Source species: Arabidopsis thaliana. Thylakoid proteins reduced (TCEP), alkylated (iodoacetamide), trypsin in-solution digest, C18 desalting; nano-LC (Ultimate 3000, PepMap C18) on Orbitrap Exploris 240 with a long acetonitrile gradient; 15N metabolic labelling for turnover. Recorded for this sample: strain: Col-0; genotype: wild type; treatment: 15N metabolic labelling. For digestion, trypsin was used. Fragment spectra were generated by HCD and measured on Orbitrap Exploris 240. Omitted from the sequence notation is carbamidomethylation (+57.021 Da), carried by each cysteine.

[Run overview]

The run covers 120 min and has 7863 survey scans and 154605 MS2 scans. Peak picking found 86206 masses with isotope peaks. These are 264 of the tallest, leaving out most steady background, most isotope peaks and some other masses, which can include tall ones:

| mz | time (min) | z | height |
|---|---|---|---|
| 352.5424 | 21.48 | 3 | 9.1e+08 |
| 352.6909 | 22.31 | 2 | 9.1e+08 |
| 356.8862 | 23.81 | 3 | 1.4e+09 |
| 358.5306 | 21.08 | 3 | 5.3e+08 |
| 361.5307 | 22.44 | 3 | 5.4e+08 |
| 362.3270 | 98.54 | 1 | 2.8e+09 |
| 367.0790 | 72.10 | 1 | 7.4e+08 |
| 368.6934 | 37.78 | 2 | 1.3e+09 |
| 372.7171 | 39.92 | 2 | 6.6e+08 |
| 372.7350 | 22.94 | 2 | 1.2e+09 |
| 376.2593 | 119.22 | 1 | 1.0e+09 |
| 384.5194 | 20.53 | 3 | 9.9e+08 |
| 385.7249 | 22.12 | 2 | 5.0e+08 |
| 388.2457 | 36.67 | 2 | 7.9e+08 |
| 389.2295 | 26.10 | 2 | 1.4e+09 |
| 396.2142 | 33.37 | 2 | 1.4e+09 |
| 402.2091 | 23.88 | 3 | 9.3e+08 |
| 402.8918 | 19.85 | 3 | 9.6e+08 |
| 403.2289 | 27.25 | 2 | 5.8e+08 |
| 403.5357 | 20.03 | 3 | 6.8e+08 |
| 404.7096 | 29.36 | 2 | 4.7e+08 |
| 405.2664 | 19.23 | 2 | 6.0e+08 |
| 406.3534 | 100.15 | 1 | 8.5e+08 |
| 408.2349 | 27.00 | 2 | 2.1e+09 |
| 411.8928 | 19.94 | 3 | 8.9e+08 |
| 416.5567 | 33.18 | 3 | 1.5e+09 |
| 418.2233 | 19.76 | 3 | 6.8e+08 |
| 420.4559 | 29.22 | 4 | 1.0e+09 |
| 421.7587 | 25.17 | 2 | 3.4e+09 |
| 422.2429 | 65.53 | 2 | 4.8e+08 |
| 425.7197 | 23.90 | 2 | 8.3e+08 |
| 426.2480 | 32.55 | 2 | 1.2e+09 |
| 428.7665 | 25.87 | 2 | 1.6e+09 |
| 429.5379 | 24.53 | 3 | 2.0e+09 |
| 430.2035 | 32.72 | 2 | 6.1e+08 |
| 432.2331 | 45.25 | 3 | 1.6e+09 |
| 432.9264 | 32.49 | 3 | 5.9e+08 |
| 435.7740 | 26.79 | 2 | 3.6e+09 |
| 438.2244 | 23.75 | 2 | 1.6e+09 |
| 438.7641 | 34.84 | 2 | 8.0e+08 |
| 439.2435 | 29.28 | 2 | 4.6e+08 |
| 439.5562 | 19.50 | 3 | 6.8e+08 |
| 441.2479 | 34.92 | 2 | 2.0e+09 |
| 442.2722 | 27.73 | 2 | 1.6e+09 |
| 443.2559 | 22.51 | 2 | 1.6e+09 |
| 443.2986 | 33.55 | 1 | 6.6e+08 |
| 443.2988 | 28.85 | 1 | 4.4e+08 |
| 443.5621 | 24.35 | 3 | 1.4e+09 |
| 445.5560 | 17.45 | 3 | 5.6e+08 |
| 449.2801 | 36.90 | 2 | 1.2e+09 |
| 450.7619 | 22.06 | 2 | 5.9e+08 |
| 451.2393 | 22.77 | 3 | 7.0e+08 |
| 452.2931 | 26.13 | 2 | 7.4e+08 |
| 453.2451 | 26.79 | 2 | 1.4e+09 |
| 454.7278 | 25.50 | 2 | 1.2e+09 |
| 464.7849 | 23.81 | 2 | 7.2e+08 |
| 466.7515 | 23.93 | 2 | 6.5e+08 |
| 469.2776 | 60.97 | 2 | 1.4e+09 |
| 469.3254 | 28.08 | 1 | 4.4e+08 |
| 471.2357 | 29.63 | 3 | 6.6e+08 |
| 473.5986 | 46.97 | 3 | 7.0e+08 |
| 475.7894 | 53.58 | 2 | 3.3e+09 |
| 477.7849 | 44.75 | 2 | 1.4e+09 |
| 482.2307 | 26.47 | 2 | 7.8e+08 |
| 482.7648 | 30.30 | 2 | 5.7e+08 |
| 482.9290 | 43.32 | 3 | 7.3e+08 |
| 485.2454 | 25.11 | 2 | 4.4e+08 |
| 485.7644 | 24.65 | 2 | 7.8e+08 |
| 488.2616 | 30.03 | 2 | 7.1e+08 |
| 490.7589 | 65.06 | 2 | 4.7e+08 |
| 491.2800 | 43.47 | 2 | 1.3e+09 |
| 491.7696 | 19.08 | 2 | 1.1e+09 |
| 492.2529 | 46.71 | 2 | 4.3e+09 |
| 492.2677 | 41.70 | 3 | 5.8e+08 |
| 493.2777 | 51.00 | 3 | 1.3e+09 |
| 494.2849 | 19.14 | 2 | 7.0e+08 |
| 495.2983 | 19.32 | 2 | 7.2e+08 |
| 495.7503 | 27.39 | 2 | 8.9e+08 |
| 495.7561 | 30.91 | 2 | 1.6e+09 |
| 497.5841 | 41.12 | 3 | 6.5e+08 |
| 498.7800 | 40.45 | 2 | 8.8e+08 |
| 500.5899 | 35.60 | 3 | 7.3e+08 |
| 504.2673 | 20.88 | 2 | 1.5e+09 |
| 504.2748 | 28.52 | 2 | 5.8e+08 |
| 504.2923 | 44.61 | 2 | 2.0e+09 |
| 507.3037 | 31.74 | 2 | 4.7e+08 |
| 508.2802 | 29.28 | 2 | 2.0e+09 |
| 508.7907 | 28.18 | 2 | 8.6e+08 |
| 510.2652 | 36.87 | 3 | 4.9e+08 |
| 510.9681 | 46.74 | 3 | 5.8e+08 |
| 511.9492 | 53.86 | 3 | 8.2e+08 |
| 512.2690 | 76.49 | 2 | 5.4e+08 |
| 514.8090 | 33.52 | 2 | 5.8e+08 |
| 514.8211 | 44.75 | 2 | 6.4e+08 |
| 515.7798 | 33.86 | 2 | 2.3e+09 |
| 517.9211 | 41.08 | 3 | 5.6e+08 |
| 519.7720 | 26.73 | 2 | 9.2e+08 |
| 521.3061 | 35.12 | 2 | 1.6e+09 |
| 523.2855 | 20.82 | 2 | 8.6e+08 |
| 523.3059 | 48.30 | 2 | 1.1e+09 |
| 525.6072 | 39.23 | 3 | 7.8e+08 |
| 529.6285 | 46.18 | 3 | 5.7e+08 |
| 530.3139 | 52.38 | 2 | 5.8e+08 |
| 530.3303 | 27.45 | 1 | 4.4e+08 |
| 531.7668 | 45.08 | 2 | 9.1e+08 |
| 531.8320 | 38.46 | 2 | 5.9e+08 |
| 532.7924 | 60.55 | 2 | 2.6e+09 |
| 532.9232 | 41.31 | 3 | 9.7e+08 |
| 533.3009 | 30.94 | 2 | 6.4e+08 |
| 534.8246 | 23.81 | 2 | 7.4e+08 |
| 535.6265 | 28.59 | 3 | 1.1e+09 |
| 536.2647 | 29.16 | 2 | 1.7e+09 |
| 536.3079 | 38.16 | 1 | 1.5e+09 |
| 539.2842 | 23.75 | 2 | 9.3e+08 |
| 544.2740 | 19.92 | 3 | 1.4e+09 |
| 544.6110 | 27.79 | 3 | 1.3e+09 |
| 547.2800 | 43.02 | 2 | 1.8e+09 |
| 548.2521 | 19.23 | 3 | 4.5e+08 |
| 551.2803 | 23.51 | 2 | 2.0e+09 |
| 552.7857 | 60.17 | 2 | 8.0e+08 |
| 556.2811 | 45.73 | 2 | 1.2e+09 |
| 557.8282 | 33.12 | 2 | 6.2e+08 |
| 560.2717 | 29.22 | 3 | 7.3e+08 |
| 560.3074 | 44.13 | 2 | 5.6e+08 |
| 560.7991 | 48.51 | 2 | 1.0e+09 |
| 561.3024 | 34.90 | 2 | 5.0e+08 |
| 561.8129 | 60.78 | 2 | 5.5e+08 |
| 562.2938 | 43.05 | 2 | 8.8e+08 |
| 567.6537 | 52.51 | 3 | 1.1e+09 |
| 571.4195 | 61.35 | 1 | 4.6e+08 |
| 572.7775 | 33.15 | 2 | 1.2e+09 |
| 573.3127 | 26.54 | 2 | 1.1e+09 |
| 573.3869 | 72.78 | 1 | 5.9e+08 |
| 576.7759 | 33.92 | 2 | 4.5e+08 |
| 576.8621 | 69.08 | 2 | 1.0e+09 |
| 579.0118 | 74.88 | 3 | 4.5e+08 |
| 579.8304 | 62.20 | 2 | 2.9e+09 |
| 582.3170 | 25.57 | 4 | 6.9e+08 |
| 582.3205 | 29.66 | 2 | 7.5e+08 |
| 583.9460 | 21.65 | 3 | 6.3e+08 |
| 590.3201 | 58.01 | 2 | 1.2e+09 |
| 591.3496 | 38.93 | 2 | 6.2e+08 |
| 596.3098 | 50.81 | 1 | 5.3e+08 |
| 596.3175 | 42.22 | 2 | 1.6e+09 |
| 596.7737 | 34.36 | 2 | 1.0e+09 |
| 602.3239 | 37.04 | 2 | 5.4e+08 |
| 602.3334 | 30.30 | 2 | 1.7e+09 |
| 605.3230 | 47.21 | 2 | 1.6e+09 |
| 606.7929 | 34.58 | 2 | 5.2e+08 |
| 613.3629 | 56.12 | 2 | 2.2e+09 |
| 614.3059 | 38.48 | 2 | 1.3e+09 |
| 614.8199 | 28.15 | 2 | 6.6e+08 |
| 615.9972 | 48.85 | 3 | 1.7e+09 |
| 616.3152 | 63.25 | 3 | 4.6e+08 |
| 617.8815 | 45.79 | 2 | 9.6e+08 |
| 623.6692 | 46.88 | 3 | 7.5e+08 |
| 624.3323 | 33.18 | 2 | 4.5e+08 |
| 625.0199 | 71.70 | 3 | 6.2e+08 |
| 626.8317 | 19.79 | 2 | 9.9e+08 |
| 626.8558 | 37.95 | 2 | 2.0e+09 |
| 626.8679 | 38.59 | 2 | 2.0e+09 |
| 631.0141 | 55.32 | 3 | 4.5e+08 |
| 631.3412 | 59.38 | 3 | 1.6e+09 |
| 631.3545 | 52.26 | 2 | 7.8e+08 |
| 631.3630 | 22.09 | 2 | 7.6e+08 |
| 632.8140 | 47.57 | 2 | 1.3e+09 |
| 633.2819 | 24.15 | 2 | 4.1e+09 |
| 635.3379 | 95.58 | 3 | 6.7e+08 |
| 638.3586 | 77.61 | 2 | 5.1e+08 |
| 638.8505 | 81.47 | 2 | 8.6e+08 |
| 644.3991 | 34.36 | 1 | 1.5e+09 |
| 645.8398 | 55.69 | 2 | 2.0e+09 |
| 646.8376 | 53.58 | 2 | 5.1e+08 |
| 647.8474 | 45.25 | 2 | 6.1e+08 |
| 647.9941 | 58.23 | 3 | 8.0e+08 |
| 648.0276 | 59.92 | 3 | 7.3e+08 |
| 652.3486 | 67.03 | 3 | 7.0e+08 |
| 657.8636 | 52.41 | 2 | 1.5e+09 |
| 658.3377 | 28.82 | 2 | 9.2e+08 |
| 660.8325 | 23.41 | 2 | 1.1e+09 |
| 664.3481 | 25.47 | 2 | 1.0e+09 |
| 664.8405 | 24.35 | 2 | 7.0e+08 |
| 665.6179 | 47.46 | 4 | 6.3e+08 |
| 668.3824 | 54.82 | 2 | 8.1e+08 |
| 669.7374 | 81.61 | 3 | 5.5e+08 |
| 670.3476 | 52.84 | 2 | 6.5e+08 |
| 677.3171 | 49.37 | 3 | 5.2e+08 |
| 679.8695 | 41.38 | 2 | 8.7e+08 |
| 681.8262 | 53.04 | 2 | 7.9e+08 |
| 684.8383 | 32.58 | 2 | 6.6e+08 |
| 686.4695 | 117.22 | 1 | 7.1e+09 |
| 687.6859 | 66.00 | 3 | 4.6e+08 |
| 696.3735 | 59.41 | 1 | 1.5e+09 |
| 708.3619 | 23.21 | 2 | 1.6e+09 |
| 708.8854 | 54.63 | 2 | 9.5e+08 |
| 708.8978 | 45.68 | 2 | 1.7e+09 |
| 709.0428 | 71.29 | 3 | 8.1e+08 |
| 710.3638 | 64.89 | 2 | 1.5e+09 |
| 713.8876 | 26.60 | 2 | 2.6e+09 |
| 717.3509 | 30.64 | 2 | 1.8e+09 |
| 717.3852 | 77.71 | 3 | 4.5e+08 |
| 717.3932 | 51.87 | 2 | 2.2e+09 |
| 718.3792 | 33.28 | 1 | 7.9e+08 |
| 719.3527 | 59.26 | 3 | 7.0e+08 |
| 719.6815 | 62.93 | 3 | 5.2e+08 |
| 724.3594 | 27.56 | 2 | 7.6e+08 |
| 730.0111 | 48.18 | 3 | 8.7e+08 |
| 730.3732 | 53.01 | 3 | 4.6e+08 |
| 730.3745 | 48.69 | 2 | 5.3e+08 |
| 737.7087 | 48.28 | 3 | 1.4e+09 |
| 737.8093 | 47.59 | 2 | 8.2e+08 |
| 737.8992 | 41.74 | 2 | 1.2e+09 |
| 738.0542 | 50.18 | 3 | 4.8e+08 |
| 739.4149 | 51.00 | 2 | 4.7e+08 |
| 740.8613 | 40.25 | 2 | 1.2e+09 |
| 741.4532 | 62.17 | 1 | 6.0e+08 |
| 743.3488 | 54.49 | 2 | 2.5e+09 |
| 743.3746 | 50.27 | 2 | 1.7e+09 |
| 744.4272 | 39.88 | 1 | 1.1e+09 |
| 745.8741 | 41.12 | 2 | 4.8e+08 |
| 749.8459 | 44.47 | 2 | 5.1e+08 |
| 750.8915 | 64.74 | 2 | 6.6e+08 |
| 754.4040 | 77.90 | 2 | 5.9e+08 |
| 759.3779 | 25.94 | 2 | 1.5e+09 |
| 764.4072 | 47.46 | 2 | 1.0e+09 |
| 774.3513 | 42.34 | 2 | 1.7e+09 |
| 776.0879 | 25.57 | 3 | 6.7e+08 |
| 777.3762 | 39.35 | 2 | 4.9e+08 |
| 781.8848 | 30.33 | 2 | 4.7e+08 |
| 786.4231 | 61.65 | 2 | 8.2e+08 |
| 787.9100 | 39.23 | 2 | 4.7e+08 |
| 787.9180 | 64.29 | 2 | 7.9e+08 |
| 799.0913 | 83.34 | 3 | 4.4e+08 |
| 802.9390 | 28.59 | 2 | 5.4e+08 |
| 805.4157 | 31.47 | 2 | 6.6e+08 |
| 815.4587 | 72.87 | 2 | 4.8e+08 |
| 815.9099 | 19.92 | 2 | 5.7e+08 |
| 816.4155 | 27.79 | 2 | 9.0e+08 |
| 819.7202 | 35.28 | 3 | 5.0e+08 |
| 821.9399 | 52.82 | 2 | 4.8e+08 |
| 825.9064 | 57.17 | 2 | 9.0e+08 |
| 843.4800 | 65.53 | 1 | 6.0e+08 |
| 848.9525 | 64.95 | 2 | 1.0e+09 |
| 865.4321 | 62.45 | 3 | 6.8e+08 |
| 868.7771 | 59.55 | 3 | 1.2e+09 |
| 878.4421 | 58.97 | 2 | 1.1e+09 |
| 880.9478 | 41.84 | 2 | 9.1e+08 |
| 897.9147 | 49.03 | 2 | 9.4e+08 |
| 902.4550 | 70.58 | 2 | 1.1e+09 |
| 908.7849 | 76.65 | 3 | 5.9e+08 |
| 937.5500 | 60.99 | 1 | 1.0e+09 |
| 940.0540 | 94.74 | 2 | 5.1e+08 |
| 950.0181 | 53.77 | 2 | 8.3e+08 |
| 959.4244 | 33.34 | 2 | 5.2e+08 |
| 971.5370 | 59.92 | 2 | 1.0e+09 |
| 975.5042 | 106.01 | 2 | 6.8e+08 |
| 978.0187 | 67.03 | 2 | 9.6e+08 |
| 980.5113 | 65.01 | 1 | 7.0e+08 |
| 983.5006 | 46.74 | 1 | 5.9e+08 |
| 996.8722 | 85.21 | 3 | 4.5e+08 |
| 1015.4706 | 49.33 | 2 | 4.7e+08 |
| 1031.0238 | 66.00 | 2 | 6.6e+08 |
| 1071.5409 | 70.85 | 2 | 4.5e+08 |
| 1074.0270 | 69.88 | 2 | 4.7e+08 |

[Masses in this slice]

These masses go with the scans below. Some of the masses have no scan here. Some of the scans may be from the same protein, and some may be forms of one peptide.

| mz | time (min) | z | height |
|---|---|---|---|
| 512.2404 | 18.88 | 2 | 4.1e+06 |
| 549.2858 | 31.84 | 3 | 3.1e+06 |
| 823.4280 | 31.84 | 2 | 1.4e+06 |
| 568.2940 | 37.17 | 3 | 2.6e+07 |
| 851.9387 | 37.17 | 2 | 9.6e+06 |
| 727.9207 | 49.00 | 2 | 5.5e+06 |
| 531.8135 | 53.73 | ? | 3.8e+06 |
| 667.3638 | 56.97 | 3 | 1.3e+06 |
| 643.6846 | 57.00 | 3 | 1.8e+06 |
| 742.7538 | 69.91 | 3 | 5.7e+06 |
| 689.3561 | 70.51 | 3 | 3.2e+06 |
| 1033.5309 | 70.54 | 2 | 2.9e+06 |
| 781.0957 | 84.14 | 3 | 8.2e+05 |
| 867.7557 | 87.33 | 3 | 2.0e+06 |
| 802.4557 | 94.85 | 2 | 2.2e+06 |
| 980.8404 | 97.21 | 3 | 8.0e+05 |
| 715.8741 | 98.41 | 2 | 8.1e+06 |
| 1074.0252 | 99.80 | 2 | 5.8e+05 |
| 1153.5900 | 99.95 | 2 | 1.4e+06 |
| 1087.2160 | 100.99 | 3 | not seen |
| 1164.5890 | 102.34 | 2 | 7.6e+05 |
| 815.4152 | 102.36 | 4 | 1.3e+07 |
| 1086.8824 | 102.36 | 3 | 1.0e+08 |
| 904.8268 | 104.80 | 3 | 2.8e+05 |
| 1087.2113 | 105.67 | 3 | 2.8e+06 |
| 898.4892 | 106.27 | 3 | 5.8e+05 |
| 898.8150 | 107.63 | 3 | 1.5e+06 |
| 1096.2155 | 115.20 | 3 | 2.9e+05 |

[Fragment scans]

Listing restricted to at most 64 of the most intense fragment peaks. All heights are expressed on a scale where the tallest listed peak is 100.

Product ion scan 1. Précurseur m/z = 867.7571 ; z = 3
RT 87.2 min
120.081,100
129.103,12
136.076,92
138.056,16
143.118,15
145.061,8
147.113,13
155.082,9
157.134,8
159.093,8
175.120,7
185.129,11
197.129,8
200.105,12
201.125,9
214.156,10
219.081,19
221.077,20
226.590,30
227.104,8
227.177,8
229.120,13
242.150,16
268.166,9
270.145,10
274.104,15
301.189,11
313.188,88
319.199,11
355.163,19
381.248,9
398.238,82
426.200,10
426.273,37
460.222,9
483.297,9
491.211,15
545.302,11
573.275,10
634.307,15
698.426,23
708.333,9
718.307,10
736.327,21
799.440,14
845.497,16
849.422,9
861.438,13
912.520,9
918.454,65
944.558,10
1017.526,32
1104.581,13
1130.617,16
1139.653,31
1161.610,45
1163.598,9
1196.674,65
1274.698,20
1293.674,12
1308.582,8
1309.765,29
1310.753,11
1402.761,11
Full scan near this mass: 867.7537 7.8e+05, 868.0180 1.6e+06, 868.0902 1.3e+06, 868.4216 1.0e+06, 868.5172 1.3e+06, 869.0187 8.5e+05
Potential peptides: {"SGEFDSLPEQAFYLVGNIDEATAK": 0.90}
Ions assigned: 120.081: immonium F, 136.076: immonium Y, 918.454: y9, 1017.526: y10, 736.327: b7, 355.163: PEQ internal, 1130.617: y11, 274.104: b3, 634.307: y6, 147.113: y1, 861.438: y8, 129.103: y1-H2O, 1293.674: y12, 301.189: y3-H2O, 319.199: y3, 426.200: PEQA internal, 718.307: b7-H2O, 201.125: y2-NH3, 1308.582: b12, 145.061: b2

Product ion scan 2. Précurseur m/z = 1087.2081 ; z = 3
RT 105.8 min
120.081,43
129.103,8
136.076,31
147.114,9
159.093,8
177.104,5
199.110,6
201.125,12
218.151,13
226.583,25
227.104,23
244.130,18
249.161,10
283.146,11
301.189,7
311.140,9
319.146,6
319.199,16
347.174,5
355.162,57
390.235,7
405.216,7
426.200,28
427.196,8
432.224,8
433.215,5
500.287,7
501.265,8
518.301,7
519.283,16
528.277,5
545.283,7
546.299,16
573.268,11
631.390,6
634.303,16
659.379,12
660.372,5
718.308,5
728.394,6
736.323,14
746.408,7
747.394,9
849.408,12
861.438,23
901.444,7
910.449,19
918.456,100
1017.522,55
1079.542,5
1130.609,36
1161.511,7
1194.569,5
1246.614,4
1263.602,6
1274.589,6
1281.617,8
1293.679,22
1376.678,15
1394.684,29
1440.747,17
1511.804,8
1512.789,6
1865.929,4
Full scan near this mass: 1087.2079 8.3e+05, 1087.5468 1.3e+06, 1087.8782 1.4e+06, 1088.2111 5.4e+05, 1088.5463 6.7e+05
Compared with scan 1, the neutral mass is about 658.35 Da heavier. Recurring here: scan 1's y1, y3, y6, y8, y9, y10, y11 and y12. Moved by the same mass: scan 1's b7 to 1394.684 (b13 here).
Potential peptides: {"GFN(deam)LILSGEFDSLPEQAFYLVGNIDEATAK": 0.70, "something unlisted": 0.30}
Ions assigned: 918.456: y9, 355.162: PEQ internal, 1017.522: y10, 120.081: immonium F, 1130.609: y11, 136.076: immonium Y, 1394.684: b13, 426.200: PEQA internal, 227.104: PE internal, 861.438: y8, 1293.679: y12, 244.130: ATA internal, 1440.747: y13, 634.303: y6, 319.199: y3, 546.299: b5, 519.283: y5, 1376.678: b13-H2O, 218.151: y2, 201.125: y2-NH3, 659.379: b6, 283.146: FY-CO internal, 573.268: PEQAF internal, 747.394: y7, 147.114: y1, 311.140: FY internal, 501.265: y5-H2O, 129.103: y1-H2O, 1281.617: b12, 746.408: b7, 518.301: a5, 390.235: y4, 405.216: a4, 301.189: y3-H2O, 901.444: y9-NH3, 199.110: PE-CO internal, 728.394: b7-H2O, 1263.602: b12-H2O, 1079.542: b10, 528.277: b5-H2O, 433.215: b4, 347.174: QAF internal, 1194.569: b11, 177.104: a2, 1865.929: y17

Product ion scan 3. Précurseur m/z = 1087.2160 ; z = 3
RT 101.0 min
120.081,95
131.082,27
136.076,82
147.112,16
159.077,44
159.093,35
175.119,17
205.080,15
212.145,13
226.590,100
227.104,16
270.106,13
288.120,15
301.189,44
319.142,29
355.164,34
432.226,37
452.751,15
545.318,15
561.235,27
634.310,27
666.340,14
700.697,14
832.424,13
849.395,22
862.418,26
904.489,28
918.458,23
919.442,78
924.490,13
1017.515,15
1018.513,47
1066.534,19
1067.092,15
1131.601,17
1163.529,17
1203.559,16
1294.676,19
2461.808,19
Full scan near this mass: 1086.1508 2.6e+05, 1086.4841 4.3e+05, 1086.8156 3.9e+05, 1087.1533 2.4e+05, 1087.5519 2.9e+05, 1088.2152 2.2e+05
Potential peptides: {"GFNLILSGEFDSLPEQAFYLVGN(deam)IDEATAK": 0.85, "something unlisted": 0.15}
Ions assigned: 120.081: immonium F, 136.076: immonium Y, 919.442: y9, 1018.513: y10, 301.189: y3-H2O, 432.226: b4, 355.164: PEQ internal, 319.142: b3, 634.310: y6, 862.418: y8, 1294.676: y12, 1131.601: y11, 227.104: PE internal, 147.112: y1, 545.318: b5

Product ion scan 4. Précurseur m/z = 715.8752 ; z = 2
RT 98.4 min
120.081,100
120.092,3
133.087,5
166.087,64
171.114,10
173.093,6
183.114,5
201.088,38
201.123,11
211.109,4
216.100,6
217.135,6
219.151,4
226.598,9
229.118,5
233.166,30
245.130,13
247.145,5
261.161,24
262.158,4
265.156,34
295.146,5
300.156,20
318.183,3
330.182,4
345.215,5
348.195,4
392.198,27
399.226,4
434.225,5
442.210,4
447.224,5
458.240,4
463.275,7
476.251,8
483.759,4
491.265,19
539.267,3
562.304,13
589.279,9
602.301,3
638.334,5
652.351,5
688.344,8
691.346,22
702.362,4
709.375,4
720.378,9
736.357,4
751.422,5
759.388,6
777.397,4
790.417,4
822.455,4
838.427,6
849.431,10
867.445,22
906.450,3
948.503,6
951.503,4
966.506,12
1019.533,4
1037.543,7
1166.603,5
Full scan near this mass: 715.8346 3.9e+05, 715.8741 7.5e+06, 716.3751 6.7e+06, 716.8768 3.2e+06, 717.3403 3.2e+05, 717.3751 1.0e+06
Potential peptides: {"FLSQPFFVAEVF": 0.99}
Ions assigned: 120.081: immonium F, 166.087: y1, 201.088: AE internal, 265.156: y2, 233.166: a2, 392.198: PFF internal, 261.161: b2, 691.346: PFFVAE internal, 867.445: b7, 300.156: VAE internal, 491.265: PFFV internal, 562.304: PFFVA internal, 245.130: PF internal, 966.506: b8, 201.123: LS internal, 171.114: VA internal, 849.431: b7-H2O, 720.378: b6, 476.251: b4, 1037.543: b9, 216.100: SQ internal, 217.135: PF-CO internal, 948.503: b8-H2O, 173.093: AE-CO internal, 247.145: y2-H2O, 447.224: y4-H2O, 183.114: LS-H2O internal, 229.118: EV internal, 295.146: FF internal, 1166.603: b10, 399.226: VAEV internal, 1019.533: b9-H2O, 330.182: b3-H2O, 211.109: EV-H2O internal, 458.240: b4-H2O, 348.195: b3, 702.362: b6-H2O, 318.183: FVA internal

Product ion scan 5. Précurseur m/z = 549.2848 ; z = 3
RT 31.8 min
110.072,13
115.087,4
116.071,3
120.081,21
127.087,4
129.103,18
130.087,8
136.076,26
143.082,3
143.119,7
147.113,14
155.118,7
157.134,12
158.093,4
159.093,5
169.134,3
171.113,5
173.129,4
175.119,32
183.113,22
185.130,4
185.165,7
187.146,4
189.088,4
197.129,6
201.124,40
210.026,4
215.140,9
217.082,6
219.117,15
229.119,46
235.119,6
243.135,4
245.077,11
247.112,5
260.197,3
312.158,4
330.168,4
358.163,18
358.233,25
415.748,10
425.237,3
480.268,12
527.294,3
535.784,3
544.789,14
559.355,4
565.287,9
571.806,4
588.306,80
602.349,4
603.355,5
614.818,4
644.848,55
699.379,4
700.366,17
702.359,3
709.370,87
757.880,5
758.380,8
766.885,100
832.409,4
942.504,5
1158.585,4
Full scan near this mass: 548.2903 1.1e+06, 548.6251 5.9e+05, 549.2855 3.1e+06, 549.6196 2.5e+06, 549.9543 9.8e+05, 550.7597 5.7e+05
Potential peptides: {"LDELSEEDRLTVAR": 0.99}
Ions assigned: 766.885: y13^2, 709.370: y12^2, 588.306: y10^2, 644.848: y11^2, 229.119: b2, 201.124: a2, 175.119: y1, 358.233: y6^2, 358.163: b3, 700.366: y12-H2O^2, 544.789: y9^2, 480.268: y8^2, 245.077: DE internal, 415.748: y7^2, 215.140: LT internal, 758.380: y13-H2O^2+i, 143.119: VA-CO internal, 217.082: SE internal, 197.129: LT-H2O internal, 171.113: VA internal, 942.504: y8-NH3, 757.880: y13-H2O^2, 1158.585: y10-NH3, 330.168: a3, 158.093: y1-NH3, 559.355: y5, 189.088: SE-CO internal, 187.146: LT-CO internal, 243.135: EL internal, 535.784: y9-H2O^2

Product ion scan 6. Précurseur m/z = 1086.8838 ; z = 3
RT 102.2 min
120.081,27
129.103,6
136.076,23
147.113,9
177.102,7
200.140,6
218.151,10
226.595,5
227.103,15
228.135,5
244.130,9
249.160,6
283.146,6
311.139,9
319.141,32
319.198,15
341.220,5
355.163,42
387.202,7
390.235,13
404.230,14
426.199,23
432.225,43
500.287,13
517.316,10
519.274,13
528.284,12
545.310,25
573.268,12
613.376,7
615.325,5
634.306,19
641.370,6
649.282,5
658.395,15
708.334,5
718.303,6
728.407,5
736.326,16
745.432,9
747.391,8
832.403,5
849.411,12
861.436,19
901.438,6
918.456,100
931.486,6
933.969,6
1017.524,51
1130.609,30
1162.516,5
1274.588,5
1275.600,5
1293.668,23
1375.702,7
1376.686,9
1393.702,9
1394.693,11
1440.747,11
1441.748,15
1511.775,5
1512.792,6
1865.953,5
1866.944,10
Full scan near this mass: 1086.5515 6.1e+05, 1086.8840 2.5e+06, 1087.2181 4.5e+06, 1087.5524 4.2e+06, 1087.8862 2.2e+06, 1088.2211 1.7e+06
Relative to scan 3, the neutral mass is about 1.00 Da lighter. The peaks in common include that scan's b3, b4, b5, y1 and y6. Shifted by that mass: that scan's y8 to 861.436, y9 to 918.456, y10 to 1017.524, y11 to 1130.609, y12 to 1293.668.
Potential peptides: {"GFNLILSGEFDSLPEQAFYLVGNIDEATAK": 0.99}
Ions assigned: 918.456: y9, 1017.524: y10, 432.225: b4, 355.163: PEQ internal, 319.141: b3, 1130.609: y11, 120.081: immonium F, 545.310: b5, 426.199: PEQA internal, 136.076: immonium Y, 1293.668: y12, 861.436: y8, 634.306: y6, 227.103: PE internal, 658.395: b6, 319.198: y3, 1441.748: y13+i, 404.230: a4, 519.274: y5, 390.235: y4, 528.284: b5-NH3, 573.268: PEQAF internal, 1440.747: y13, 218.151: y2, 517.316: a5, 1393.702: b13, 147.113: y1, 244.130: ATA internal, 1376.686: b13-NH3, 311.139: FY internal, 745.432: b7, 747.391: y7, 1375.702: b13-H2O, 177.102: a2, 200.140: y2-H2O, 641.370: b6-NH3, 931.486: b9, 129.103: y1-H2O, 283.146: FY-CO internal, 228.135: NL internal, 728.407: b7-NH3, 341.220: NLI internal, 1511.775: y14

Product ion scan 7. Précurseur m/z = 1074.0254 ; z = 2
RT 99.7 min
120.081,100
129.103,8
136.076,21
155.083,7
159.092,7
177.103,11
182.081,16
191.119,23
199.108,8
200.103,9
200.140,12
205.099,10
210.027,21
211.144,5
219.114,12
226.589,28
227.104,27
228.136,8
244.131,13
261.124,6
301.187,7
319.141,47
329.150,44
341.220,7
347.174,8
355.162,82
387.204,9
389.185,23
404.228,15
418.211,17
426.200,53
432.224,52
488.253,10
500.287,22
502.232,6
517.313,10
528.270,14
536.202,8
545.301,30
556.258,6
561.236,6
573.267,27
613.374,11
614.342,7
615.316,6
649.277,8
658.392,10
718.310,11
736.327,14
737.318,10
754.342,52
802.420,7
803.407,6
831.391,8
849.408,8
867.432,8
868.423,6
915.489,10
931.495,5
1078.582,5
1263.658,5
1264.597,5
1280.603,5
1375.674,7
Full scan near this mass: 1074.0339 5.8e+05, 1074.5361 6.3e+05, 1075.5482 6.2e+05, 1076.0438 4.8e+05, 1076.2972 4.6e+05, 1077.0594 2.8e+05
Against scan 6, this peptide measures about 1111.59 Da lighter. The peaks in common include scan 6's b3, b4, b5, b6 and b9. Moved by the same mass: scan 6's y12 to 182.081 (y1 here), y13 to 329.150 (y2 here).
Potential peptides: {"GFNLILSGEFDSLPEQAFY": 0.99}
Ions assigned: 120.081: immonium F, 355.162: PEQ internal, 426.200: PEQA internal, 754.342: y6, 432.224: b4, 319.141: b3, 329.150: y2, 545.301: b5, 573.267: PEQAF internal, 227.104: PE internal, 191.119: AF-CO internal, 136.076: immonium Y, 182.081: y1, 404.228: a4, 736.327: y6-H2O, 200.140: NL-CO internal, 219.114: AF internal, 177.103: a2, 517.313: a5, 205.099: b2, 737.318: y6-NH3, 658.392: b6, 200.103: QA internal, 228.136: NL internal, 347.174: QAF internal, 199.108: PE-CO internal, 867.432: y7, 849.408: y7-H2O, 341.220: NLI internal, 1375.674: b13-H2O, 1280.603: b12, 931.495: b9, 211.144: LP internal

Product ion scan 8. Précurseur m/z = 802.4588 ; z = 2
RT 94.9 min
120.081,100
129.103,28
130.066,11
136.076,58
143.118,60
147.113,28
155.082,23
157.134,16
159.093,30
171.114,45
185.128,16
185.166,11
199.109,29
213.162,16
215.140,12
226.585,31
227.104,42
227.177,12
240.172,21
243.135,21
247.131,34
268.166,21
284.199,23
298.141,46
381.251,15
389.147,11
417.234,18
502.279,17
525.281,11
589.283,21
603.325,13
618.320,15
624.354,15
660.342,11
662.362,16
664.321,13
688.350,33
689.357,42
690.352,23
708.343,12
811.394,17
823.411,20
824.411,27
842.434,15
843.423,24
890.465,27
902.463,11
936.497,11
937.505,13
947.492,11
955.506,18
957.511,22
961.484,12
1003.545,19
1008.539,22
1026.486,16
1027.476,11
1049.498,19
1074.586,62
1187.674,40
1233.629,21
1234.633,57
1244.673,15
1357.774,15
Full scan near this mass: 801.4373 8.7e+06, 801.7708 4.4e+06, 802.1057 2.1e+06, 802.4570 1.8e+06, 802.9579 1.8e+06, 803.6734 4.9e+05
Potential peptides: {"YKELQDIIAILGLD": 0.65, "something unlisted": 0.35}
Ions assigned: 1074.586: b9, 136.076: immonium Y, 1187.674: b10, 247.131: y2, 890.465: b7, 1003.545: b8, 417.234: y4, 502.279: b8^2, 662.362: b5, 1357.774: b12

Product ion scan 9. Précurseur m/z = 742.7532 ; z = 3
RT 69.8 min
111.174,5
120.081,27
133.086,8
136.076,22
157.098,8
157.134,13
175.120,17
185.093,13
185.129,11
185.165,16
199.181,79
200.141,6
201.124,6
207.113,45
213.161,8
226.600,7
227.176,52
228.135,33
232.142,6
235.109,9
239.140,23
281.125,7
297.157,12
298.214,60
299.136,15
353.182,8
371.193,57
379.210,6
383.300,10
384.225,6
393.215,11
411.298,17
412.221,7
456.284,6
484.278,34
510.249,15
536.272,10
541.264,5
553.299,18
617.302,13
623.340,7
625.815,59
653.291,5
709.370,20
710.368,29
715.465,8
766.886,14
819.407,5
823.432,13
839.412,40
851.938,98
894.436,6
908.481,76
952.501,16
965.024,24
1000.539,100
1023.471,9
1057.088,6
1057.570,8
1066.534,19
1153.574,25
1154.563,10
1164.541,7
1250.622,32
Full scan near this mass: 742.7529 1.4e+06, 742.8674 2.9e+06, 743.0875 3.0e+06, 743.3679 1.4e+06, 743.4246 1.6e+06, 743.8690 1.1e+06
Relative to scan 5, this peptide measures about 580.41 Da heavier. The peaks in common include that scan's y1, y12^2 and y13^2.
Potential peptides: {"IIAILGLDELSEEDRLTVAR": 0.99}
Ions assigned: 1000.539: y18^2, 851.938: y15^2, 199.181: a2, 908.481: y16^2, 298.214: b3, 227.176: b2, 965.024: y17^2, 709.370: y12^2, 411.298: b4, 175.120: y1, 766.886: y13^2, 157.134: IA-CO internal, 823.432: y14^2, 185.129: IA internal, 536.272: y9-NH3^2, 715.465: y6, 1057.088: y19^2, 201.124: LS internal

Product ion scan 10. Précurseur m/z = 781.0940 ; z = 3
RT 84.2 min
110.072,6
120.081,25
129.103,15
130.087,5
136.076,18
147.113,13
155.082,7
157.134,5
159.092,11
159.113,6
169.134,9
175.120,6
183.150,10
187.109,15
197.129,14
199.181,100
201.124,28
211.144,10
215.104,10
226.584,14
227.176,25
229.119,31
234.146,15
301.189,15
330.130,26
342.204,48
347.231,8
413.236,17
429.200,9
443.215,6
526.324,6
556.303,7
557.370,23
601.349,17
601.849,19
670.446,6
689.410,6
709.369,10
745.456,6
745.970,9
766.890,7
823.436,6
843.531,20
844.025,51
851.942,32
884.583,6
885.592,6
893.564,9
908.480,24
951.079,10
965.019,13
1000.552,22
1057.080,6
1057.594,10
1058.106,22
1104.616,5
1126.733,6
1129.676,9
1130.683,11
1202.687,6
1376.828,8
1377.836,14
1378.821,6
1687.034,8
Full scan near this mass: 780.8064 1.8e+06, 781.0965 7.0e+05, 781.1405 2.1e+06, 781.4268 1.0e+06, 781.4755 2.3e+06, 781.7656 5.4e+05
Against scan 9, this peptide measures about 115.02 Da heavier. The peaks in common include scan 9's y12^2, y13^2, y14^2, y15^2, y16^2, y17^2, y18^2 and y19^2. Moved by the same mass: scan 9's b2 to 342.204 (b3 here), b3 to 413.236 (b4 here), b4 to 526.324 (b5 here).
Potential peptides: {"DIIAILGLDELSEEDRLTVAR": 0.90}
Ions assigned: 342.204: b3, 851.942: y15^2, 229.119: b2, 201.124: a2, 908.480: y16^2, 1000.552: y18^2, 413.236: b4, 965.019: y17^2, 709.369: y12^2, 766.890: y13^2, 1057.080: y19^2, 175.120: y1, 526.324: b5, 823.436: y14^2, 1104.616: y20-H2O^2

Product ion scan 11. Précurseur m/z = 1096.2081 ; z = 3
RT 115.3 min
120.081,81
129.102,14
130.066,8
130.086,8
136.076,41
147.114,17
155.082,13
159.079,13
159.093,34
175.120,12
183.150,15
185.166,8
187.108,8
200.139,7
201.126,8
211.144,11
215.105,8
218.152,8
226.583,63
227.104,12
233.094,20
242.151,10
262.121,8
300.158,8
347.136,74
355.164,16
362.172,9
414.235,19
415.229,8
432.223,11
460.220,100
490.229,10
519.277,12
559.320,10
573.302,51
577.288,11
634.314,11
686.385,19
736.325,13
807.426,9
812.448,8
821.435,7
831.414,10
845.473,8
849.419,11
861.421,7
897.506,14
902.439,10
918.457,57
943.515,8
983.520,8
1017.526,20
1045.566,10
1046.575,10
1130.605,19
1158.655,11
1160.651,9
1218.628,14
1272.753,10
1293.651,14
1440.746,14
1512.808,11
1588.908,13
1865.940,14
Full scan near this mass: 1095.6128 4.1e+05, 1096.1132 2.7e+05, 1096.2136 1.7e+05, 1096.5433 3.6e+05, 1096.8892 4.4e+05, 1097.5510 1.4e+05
Against scan 6, this peptide measures about 27.97 Da heavier. The peaks in common include scan 6's y5, y6, y8, y9, y10, y11, y12 and y13. Shifted by that mass: scan 6's b6 to 686.385.
Potential peptides: {"(fo)-GFNLILSGEFDSLPEQAFYLVGNIDEATAK": 0.90}
Ions assigned: 460.220: b4, 120.081: immonium F, 347.136: b3, 918.457: y9, 573.302: b5, 136.076: immonium Y, 233.094: b2, 1017.526: y10, 686.385: b6, 1130.605: y11, 147.114: y1, 355.164: PEQ internal, 183.150: LP-CO internal, 129.102: y1-H2O, 1293.651: y12, 1865.940: y17, 1440.746: y13, 519.277: y5, 227.104: PE internal, 634.314: y6, 432.223: a4, 211.144: LP internal, 262.121: FN internal, 201.126: y2-NH3, 218.152: y2, 130.086: y1-NH3, 187.108: y4-NH3^2, 861.421: y8, 200.139: y2-H2O

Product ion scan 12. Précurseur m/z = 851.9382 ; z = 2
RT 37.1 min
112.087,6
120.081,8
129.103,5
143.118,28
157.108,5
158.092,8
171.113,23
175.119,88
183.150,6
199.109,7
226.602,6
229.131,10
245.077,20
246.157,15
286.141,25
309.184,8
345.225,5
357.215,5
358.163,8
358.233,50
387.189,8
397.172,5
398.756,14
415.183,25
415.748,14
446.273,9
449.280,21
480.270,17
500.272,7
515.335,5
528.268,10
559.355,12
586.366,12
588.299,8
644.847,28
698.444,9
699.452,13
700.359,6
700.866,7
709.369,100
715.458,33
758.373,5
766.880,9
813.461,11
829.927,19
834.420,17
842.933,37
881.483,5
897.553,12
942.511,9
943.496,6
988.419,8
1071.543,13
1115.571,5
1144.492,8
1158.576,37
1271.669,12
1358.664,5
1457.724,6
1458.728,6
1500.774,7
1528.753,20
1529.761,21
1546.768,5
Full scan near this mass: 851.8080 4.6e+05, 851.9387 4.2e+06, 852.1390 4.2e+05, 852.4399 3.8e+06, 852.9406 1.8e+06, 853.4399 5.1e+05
Against scan 5, this peptide measures about 57.03 Da heavier. The peaks in common include that scan's y1, y5, y7^2, y8^2, y10^2, y11^2, y12^2 and y13^2. Shifted by that mass: that scan's b2 to 286.141 (b3 here), b3 to 415.183 (b4 here).
Potential peptides: {"GLDELSEEDRLTVAR": 0.99}
Ions assigned: 709.369: y12^2, 175.119: y1, 842.933: precursor-H2O^2, 1158.576: y10-NH3, 715.458: y6, 143.118: a2, 644.847: y11^2, 286.141: b3, 415.183: b4, 171.113: b2, 1529.761: b14+i, 245.077: DE internal, 1528.753: b14, 480.270: y8^2, 246.157: y2, 415.748: y7^2, 1071.543: y9-NH3, 559.355: y5, 1271.669: y11-NH3, 813.461: y7-NH3, 528.268: b5, 229.131: y2-NH3, 766.880: y13^2, 942.511: y8-NH3, 446.273: y4, 158.092: y1-NH3, 358.163: LDE internal, 988.419: b9, 588.299: y10^2, 387.189: a4, 500.272: a5, 700.866: y12-H2O^2+i, 112.087: immonium R-NH3, 700.359: y12-H2O^2, 1458.728: b13+i, 1457.724: b13, 345.225: y3, 397.172: b4-H2O, 758.373: y13-NH3^2, 157.108: y1-H2O

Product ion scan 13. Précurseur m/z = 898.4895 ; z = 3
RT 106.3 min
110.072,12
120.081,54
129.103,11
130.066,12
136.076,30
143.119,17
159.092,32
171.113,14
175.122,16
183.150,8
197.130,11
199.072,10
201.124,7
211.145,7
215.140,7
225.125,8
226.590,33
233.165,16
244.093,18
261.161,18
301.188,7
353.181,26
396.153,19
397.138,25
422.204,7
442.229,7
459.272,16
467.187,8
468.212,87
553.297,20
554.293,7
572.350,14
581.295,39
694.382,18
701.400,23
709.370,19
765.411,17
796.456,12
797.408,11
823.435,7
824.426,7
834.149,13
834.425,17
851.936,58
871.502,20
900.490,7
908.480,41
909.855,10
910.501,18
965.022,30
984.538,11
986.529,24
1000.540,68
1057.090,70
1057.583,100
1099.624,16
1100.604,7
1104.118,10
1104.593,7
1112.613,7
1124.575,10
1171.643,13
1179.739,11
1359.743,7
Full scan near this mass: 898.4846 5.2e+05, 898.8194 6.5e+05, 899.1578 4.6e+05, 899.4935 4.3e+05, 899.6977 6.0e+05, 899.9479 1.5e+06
Potential peptides: {"ELQD(-h2o)IIAILGLDELSEEDRLTVAR": 0.35, "E(-h2o)LQDIIAILGLDELSEEDRLTVAR": 0.05, "something unlisted": 0.60}
Same sequence; the site is what is uncertain.
Ions assigned for the first candidate: 1057.583: y19^2+i, 468.212: b4, 1057.090: y19^2, 1000.540: y18^2, 851.936: y15^2, 908.480: y16^2, 581.295: b5, 965.022: y17^2, 353.181: b3-H2O, 553.297: a5, 709.370: y12^2, 694.382: b6, 765.411: b7, 225.125: b2-H2O, 215.140: a2, 823.435: y14^2

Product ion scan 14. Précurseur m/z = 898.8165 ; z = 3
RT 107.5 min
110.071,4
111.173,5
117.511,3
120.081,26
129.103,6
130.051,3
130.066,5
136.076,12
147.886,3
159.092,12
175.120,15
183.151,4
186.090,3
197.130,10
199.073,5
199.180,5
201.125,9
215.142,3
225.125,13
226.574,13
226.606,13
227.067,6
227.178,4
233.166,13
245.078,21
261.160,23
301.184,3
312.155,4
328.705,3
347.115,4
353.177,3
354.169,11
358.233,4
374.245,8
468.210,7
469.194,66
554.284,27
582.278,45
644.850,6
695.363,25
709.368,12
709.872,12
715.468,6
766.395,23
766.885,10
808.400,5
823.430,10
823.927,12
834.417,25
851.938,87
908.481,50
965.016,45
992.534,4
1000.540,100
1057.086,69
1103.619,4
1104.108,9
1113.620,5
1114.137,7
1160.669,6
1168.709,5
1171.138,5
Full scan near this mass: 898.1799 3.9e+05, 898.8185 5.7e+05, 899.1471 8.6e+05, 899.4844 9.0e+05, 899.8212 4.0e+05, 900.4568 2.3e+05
Against scan 10, the neutral mass is about 353.17 Da heavier. The peaks in common include that scan's y12^2, y13^2, y14^2, y15^2, y16^2, y17^2, y18^2 and y19^2. Moved by the same mass: that scan's b2 to 582.278 (b5 here), b3 to 695.363 (b6 here), b4 to 766.395 (b7 here).
Potential peptides: {"ELQ(-nh3)DIIAILGLDELSEEDRLTVAR": 0.75, "something unlisted": 0.25}
Ions assigned: 1000.540: y18^2, 851.938: y15^2, 1057.086: y19^2, 469.194: b4, 908.481: y16^2, 582.278: b5, 965.016: y17^2, 554.284: a5, 695.363: b6, 766.395: b7, 245.078: DE internal, 175.120: y1, 225.125: b2-H2O, 709.872: y12^2+i, 823.927: y14^2+i, 709.368: y12^2, 354.169: b3, 823.430: y14^2, 766.885: y13^2, 201.125: LS internal, 644.850: y11^2, 227.067: Q(-nh3)D internal, 715.468: y6, 1113.620: y20^2, 199.073: Q(-nh3)D-CO internal, 199.180: II-CO internal, 1171.138: y21^2, 227.178: II internal, 358.233: y6^2, 215.142: a2

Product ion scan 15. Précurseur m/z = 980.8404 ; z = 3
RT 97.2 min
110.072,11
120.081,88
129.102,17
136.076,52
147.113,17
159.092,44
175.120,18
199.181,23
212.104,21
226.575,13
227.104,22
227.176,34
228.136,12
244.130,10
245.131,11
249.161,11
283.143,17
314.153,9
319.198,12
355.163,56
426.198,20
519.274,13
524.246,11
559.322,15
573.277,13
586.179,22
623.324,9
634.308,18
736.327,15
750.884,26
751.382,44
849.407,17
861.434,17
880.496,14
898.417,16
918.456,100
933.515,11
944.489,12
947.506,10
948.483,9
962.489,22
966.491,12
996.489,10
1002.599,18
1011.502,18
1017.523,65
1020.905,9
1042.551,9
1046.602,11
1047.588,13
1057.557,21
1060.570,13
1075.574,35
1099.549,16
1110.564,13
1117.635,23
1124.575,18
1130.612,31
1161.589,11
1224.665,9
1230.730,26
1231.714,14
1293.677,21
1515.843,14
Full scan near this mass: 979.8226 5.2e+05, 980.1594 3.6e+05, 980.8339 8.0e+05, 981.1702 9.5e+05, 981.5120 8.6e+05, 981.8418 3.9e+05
Relative to scan 6, this peptide measures about 318.13 Da lighter. Recurring here: scan 6's y3, y5, y6, y8, y9, y10, y11 and y12. Moved by the same mass: scan 6's b5 to 227.176 (b2 here), b13 to 1075.574 (b10 here).
Potential peptides: {"LILSGEFDSLPEQAFYLVGNIDEATAK": 0.90}
Ions assigned: 918.456: y9, 120.081: immonium F, 1017.523: y10, 355.163: PEQ internal, 136.076: immonium Y, 1075.574: b10, 227.176: b2, 1130.612: y11, 199.181: a2, 962.489: b9, 227.104: PE internal, 1057.557: b10-H2O, 1293.677: y12, 426.198: PEQA internal, 634.308: y6, 129.102: y1-H2O, 861.434: y8, 147.113: y1, 519.274: y5, 319.198: y3, 228.136: NI internal, 944.489: b9-H2O, 244.130: ATA internal

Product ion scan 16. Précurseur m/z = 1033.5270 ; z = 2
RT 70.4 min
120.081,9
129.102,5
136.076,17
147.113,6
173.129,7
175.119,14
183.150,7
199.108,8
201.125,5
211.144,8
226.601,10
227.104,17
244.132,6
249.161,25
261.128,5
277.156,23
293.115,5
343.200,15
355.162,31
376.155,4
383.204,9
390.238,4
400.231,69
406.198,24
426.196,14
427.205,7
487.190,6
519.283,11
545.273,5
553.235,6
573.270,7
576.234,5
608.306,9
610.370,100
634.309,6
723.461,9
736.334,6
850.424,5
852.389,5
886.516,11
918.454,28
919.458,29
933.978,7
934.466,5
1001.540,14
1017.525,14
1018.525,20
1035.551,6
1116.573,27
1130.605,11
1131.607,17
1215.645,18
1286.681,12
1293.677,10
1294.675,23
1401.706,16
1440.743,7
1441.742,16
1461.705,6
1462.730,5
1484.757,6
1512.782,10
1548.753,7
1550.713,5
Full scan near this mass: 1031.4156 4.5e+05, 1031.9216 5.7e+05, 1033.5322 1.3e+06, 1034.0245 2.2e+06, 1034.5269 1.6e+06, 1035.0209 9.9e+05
Relative to scan 1, the neutral mass is about 535.21 Da lighter. Recurring here: scan 1's y1, y6, y9, y10, y11 and y12.
Potential peptides: {"SLPEQAFYLVGNIDEATAK": 0.99}
Ions assigned: 919.458: y9+i, 918.454: y9, 136.076: immonium Y, 1017.525: y10, 1130.605: y11, 519.283: y5, 1293.677: y12, 608.306: b6-H2O, 120.081: immonium F, 1440.743: y13, 173.129: a2, 634.309: y6, 147.113: y1, 129.102: y1-H2O, 201.125: b2, 390.238: y4

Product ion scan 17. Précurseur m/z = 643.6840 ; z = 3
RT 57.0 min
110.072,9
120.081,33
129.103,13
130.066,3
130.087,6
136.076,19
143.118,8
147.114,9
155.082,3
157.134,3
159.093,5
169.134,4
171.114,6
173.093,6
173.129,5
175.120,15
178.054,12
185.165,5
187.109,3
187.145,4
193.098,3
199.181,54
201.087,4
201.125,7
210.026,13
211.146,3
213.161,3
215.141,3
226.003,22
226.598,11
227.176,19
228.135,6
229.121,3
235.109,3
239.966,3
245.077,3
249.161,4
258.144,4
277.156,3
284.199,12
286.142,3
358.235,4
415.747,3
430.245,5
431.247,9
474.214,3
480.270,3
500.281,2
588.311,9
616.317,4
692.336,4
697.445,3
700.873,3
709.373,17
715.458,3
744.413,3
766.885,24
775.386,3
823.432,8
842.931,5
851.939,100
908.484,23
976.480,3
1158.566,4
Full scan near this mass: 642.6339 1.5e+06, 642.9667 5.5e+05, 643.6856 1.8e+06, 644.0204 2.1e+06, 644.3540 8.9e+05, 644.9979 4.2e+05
Relative to scan 12, this peptide measures about 226.17 Da heavier. The peaks in common include scan 12's y1, y6, y7^2, y8^2, y10^2, y12^2 and y13^2.
Potential peptides: {"ILGLDELSEEDRLTVAR": 0.99}
Ions assigned: 851.939: y15^2, 199.181: a2, 766.885: y13^2, 908.484: y16^2, 227.176: b2, 709.373: y12^2, 175.120: y1, 284.199: b3, 588.311: y10^2, 823.432: y14^2, 143.118: LG-CO internal, 201.125: LS internal, 171.114: LG internal, 173.129: LS-CO internal, 842.931: y15-H2O^2, 187.145: LT-CO internal, 358.235: y6^2, 1158.566: y10-NH3, 286.142: GLD internal, 215.141: LT internal, 480.270: y8^2, 715.458: y6, 415.747: y7^2, 697.445: y6-H2O, 245.077: DE internal, 229.121: LD internal

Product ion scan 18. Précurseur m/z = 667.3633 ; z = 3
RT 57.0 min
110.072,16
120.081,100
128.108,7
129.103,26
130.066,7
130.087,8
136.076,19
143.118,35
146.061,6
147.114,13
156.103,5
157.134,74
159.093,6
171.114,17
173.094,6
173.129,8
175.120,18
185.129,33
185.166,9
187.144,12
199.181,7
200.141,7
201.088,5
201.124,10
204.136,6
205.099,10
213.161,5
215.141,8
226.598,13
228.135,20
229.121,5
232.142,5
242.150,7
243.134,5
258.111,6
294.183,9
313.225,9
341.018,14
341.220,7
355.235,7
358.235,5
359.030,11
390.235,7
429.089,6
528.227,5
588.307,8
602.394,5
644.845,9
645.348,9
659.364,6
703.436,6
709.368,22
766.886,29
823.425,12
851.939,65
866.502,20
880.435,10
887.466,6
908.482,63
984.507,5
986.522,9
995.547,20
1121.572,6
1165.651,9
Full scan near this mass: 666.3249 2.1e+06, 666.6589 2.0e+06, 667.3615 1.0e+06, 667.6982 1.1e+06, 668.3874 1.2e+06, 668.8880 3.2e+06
Compared with scan 17, this peptide measures about 71.04 Da heavier. Recurring here: scan 17's y1, y6^2, y10^2, y12^2, y13^2, y14^2, y15^2 and y16^2. Moved by the same mass: that scan's b3 to 355.235 (b4 here).
Potential peptides: {"AILGLDELSEEDRLTVAR": 0.99}
Ions assigned: 157.134: a2, 851.939: y15^2, 908.482: y16^2, 185.129: b2, 766.886: y13^2, 709.368: y12^2, 175.120: y1, 823.425: y14^2, 645.348: y11^2+i, 644.845: y11^2, 588.307: y10^2, 355.235: b4, 358.235: y6^2

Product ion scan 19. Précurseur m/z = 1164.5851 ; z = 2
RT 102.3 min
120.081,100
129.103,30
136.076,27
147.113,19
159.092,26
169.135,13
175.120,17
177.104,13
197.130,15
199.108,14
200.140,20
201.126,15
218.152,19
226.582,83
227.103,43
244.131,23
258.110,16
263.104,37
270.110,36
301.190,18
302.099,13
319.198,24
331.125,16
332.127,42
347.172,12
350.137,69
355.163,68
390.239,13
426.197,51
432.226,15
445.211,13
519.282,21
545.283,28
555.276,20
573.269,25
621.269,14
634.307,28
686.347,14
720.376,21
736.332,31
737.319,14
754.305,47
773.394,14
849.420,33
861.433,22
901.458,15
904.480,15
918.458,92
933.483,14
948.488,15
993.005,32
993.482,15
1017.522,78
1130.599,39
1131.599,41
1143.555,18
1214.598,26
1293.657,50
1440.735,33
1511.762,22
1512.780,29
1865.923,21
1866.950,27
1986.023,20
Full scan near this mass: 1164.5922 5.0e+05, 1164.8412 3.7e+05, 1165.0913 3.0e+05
Compared with scan 16, the neutral mass is about 262.12 Da heavier. Recurring here: that scan's y4, y5, y6, y9, y10, y11, y12 and y13.
Potential peptides: {"FDSLPEQAFYLVGNIDEATAK": 0.99}
Ions assigned: 120.081: immonium F, 918.458: y9, 1017.522: y10, 350.137: b3, 355.163: PEQ internal, 426.197: PEQA internal, 1293.657: y12, 227.103: PE internal, 332.127: b3-H2O, 1131.599: y11+i, 1130.599: y11, 263.104: b2, 1440.735: y13, 736.332: PEQAFY internal, 129.103: y1-H2O, 634.307: y6, 136.076: immonium Y, 573.269: PEQAF internal, 319.198: y3, 244.131: ATA internal, 1511.762: y14, 861.433: y8, 519.282: y5, 1865.923: y17, 200.140: y2-H2O, 218.152: y2, 147.113: y1, 301.190: y3-H2O, 258.110: EQ internal, 201.126: y2-NH3, 199.108: PE-CO internal, 933.483: y17^2, 445.211: b4-H2O, 390.239: y4, 347.172: QAF internal

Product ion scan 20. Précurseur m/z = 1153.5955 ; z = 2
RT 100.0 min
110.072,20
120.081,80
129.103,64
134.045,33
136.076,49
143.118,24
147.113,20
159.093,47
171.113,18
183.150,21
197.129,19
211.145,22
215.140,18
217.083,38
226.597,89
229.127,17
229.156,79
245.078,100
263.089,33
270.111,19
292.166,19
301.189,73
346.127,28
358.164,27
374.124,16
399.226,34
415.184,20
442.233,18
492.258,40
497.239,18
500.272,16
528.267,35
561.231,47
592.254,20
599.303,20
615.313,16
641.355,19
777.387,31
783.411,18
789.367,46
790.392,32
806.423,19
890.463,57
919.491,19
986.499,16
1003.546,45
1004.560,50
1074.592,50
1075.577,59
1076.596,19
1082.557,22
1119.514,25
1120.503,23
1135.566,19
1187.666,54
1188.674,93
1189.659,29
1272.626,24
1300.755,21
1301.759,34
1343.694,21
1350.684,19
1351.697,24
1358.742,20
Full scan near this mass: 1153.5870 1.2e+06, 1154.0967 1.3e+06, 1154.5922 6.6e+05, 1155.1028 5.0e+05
Potential peptides: {"YKELQDIIAILGLDELSEED": 0.99}
Ions assigned: 245.078: y2-H2O, 890.463: b7, 1187.666: b10, 1074.592: b9, 136.076: immonium Y, 1003.546: b8, 399.226: LGLD internal, 134.045: y1, 263.089: y2, 777.387: b6, 346.127: SEE internal, 358.164: LDE internal, 1119.514: y10, 1300.755: b11, 415.184: GLDE internal, 592.254: y5, 292.166: b2, 374.124: y3-H2O

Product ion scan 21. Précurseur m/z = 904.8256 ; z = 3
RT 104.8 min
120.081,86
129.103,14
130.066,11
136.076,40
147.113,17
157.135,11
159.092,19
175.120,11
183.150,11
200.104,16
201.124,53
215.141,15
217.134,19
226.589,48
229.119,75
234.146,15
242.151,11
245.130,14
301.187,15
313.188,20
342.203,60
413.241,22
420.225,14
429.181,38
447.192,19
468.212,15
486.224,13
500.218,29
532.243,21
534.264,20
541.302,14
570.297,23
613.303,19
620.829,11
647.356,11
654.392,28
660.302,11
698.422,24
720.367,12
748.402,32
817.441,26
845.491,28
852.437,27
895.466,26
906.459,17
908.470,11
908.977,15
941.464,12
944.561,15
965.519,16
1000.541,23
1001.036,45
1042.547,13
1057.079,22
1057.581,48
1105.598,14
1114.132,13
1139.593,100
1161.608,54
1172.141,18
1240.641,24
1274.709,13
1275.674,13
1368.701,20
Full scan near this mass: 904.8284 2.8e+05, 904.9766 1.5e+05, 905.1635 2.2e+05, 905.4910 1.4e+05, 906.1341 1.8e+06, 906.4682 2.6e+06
Potential peptides: unassigned

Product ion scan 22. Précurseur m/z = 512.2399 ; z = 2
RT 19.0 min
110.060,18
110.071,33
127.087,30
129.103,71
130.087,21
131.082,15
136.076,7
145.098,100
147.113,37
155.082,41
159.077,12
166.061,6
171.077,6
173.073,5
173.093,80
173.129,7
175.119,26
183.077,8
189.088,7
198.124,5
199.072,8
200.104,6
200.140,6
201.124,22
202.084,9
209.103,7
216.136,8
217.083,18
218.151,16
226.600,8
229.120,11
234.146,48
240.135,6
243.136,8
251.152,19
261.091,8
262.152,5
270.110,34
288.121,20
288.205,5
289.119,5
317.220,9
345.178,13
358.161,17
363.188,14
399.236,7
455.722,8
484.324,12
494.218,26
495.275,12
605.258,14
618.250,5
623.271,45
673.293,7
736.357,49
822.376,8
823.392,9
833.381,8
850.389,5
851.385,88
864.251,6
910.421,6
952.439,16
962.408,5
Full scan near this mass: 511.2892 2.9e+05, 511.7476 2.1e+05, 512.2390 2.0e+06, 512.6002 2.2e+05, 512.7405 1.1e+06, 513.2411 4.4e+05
Potential peptides: {"ATN(deam)LEMESK": 0.99}
Ions assigned: 145.098: a2, 851.385: y7, 173.093: b2, 129.103: y1-H2O, 736.357: y6, 234.146: y2, 623.271: y5, 155.082: b2-H2O, 147.113: y1, 270.110: b3-H2O, 201.124: N(deam)L-CO internal, 130.087: y1-NH3, 288.121: b3, 217.083: TN(deam) internal, 358.161: N(deam)LE internal, 952.439: y8, 363.188: y3, 605.258: y5-H2O, 345.178: y3-H2O, 229.120: N(deam)L internal, 199.072: TN(deam)-H2O internal, 216.136: y2-H2O, 833.381: y7-H2O, 261.091: EM internal, 243.136: LE internal, 189.088: TN(deam)-CO internal

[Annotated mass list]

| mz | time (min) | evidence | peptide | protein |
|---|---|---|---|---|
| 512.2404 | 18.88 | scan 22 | ATN(deam)LEMESK | atpB |
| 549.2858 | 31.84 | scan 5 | LDELSEEDRLTVAR | atpB |
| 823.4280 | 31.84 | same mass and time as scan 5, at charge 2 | LDELSEEDRLTVAR | atpB |
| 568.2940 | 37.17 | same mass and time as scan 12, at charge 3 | GLDELSEEDRLTVAR | atpB |
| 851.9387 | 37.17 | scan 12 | GLDELSEEDRLTVAR | atpB |
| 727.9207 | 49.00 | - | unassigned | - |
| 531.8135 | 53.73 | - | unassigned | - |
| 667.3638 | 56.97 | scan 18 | AILGLDELSEEDRLTVAR | atpB |
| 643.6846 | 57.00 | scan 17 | ILGLDELSEEDRLTVAR | atpB |
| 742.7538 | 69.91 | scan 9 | IIAILGLDELSEEDRLTVAR | atpB |
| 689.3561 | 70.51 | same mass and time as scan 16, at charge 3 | SLPEQAFYLVGNIDEATAK | atpB |
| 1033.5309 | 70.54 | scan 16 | SLPEQAFYLVGNIDEATAK | atpB |
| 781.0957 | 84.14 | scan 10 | DIIAILGLDELSEEDRLTVAR | atpB |
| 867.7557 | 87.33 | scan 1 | SGEFDSLPEQAFYLVGNIDEATAK | atpB |
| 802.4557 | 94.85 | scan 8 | YKELQDIIAILGLD (uncertain) | atpB, if the peptide is right |
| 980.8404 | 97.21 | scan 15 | LILSGEFDSLPEQAFYLVGNIDEATAK | atpB |
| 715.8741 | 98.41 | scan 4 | FLSQPFFVAEVF | atpB |
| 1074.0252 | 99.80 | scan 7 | GFNLILSGEFDSLPEQAFY | atpB |
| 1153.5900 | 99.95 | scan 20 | YKELQDIIAILGLDELSEED | atpB |
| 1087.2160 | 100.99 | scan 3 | GFNLILSGEFDSLPEQAFYLVGN(deam)IDEATAK | atpB |
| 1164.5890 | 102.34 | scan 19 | FDSLPEQAFYLVGNIDEATAK | atpB |
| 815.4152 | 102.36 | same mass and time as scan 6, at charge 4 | GFNLILSGEFDSLPEQAFYLVGNIDEATAK | atpB |
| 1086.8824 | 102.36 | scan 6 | GFNLILSGEFDSLPEQAFYLVGNIDEATAK | atpB |
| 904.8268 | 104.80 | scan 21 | unassigned | - |
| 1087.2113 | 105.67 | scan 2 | GFN(deam)LILSGEFDSLPEQAFYLVGNIDEATAK (uncertain) | atpB, if the peptide is right |
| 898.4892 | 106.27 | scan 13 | ELQD(-h2o)IIAILGLDELSEEDRLTVAR (only a guess) | atpB, if the peptide is right |
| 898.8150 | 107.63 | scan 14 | ELQ(-nh3)DIIAILGLDELSEEDRLTVAR (uncertain) | atpB, if the peptide is right |
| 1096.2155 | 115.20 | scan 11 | (fo)-GFNLILSGEFDSLPEQAFYLVGNIDEATAK | atpB |

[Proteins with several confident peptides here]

- Scans 1, 3, 4, 5, 6, 7, 9, 10, 11, 12, 15, 16, 17, 18, 19, 20 and 22: 15 peptides of ATP synthase subunit beta, chloroplastic (atpB, P19366). These scans cover residues 398-423, 430-441 and 457-495 of its 498 residues. Scans 2, 8, 13 and 14 may belong here too.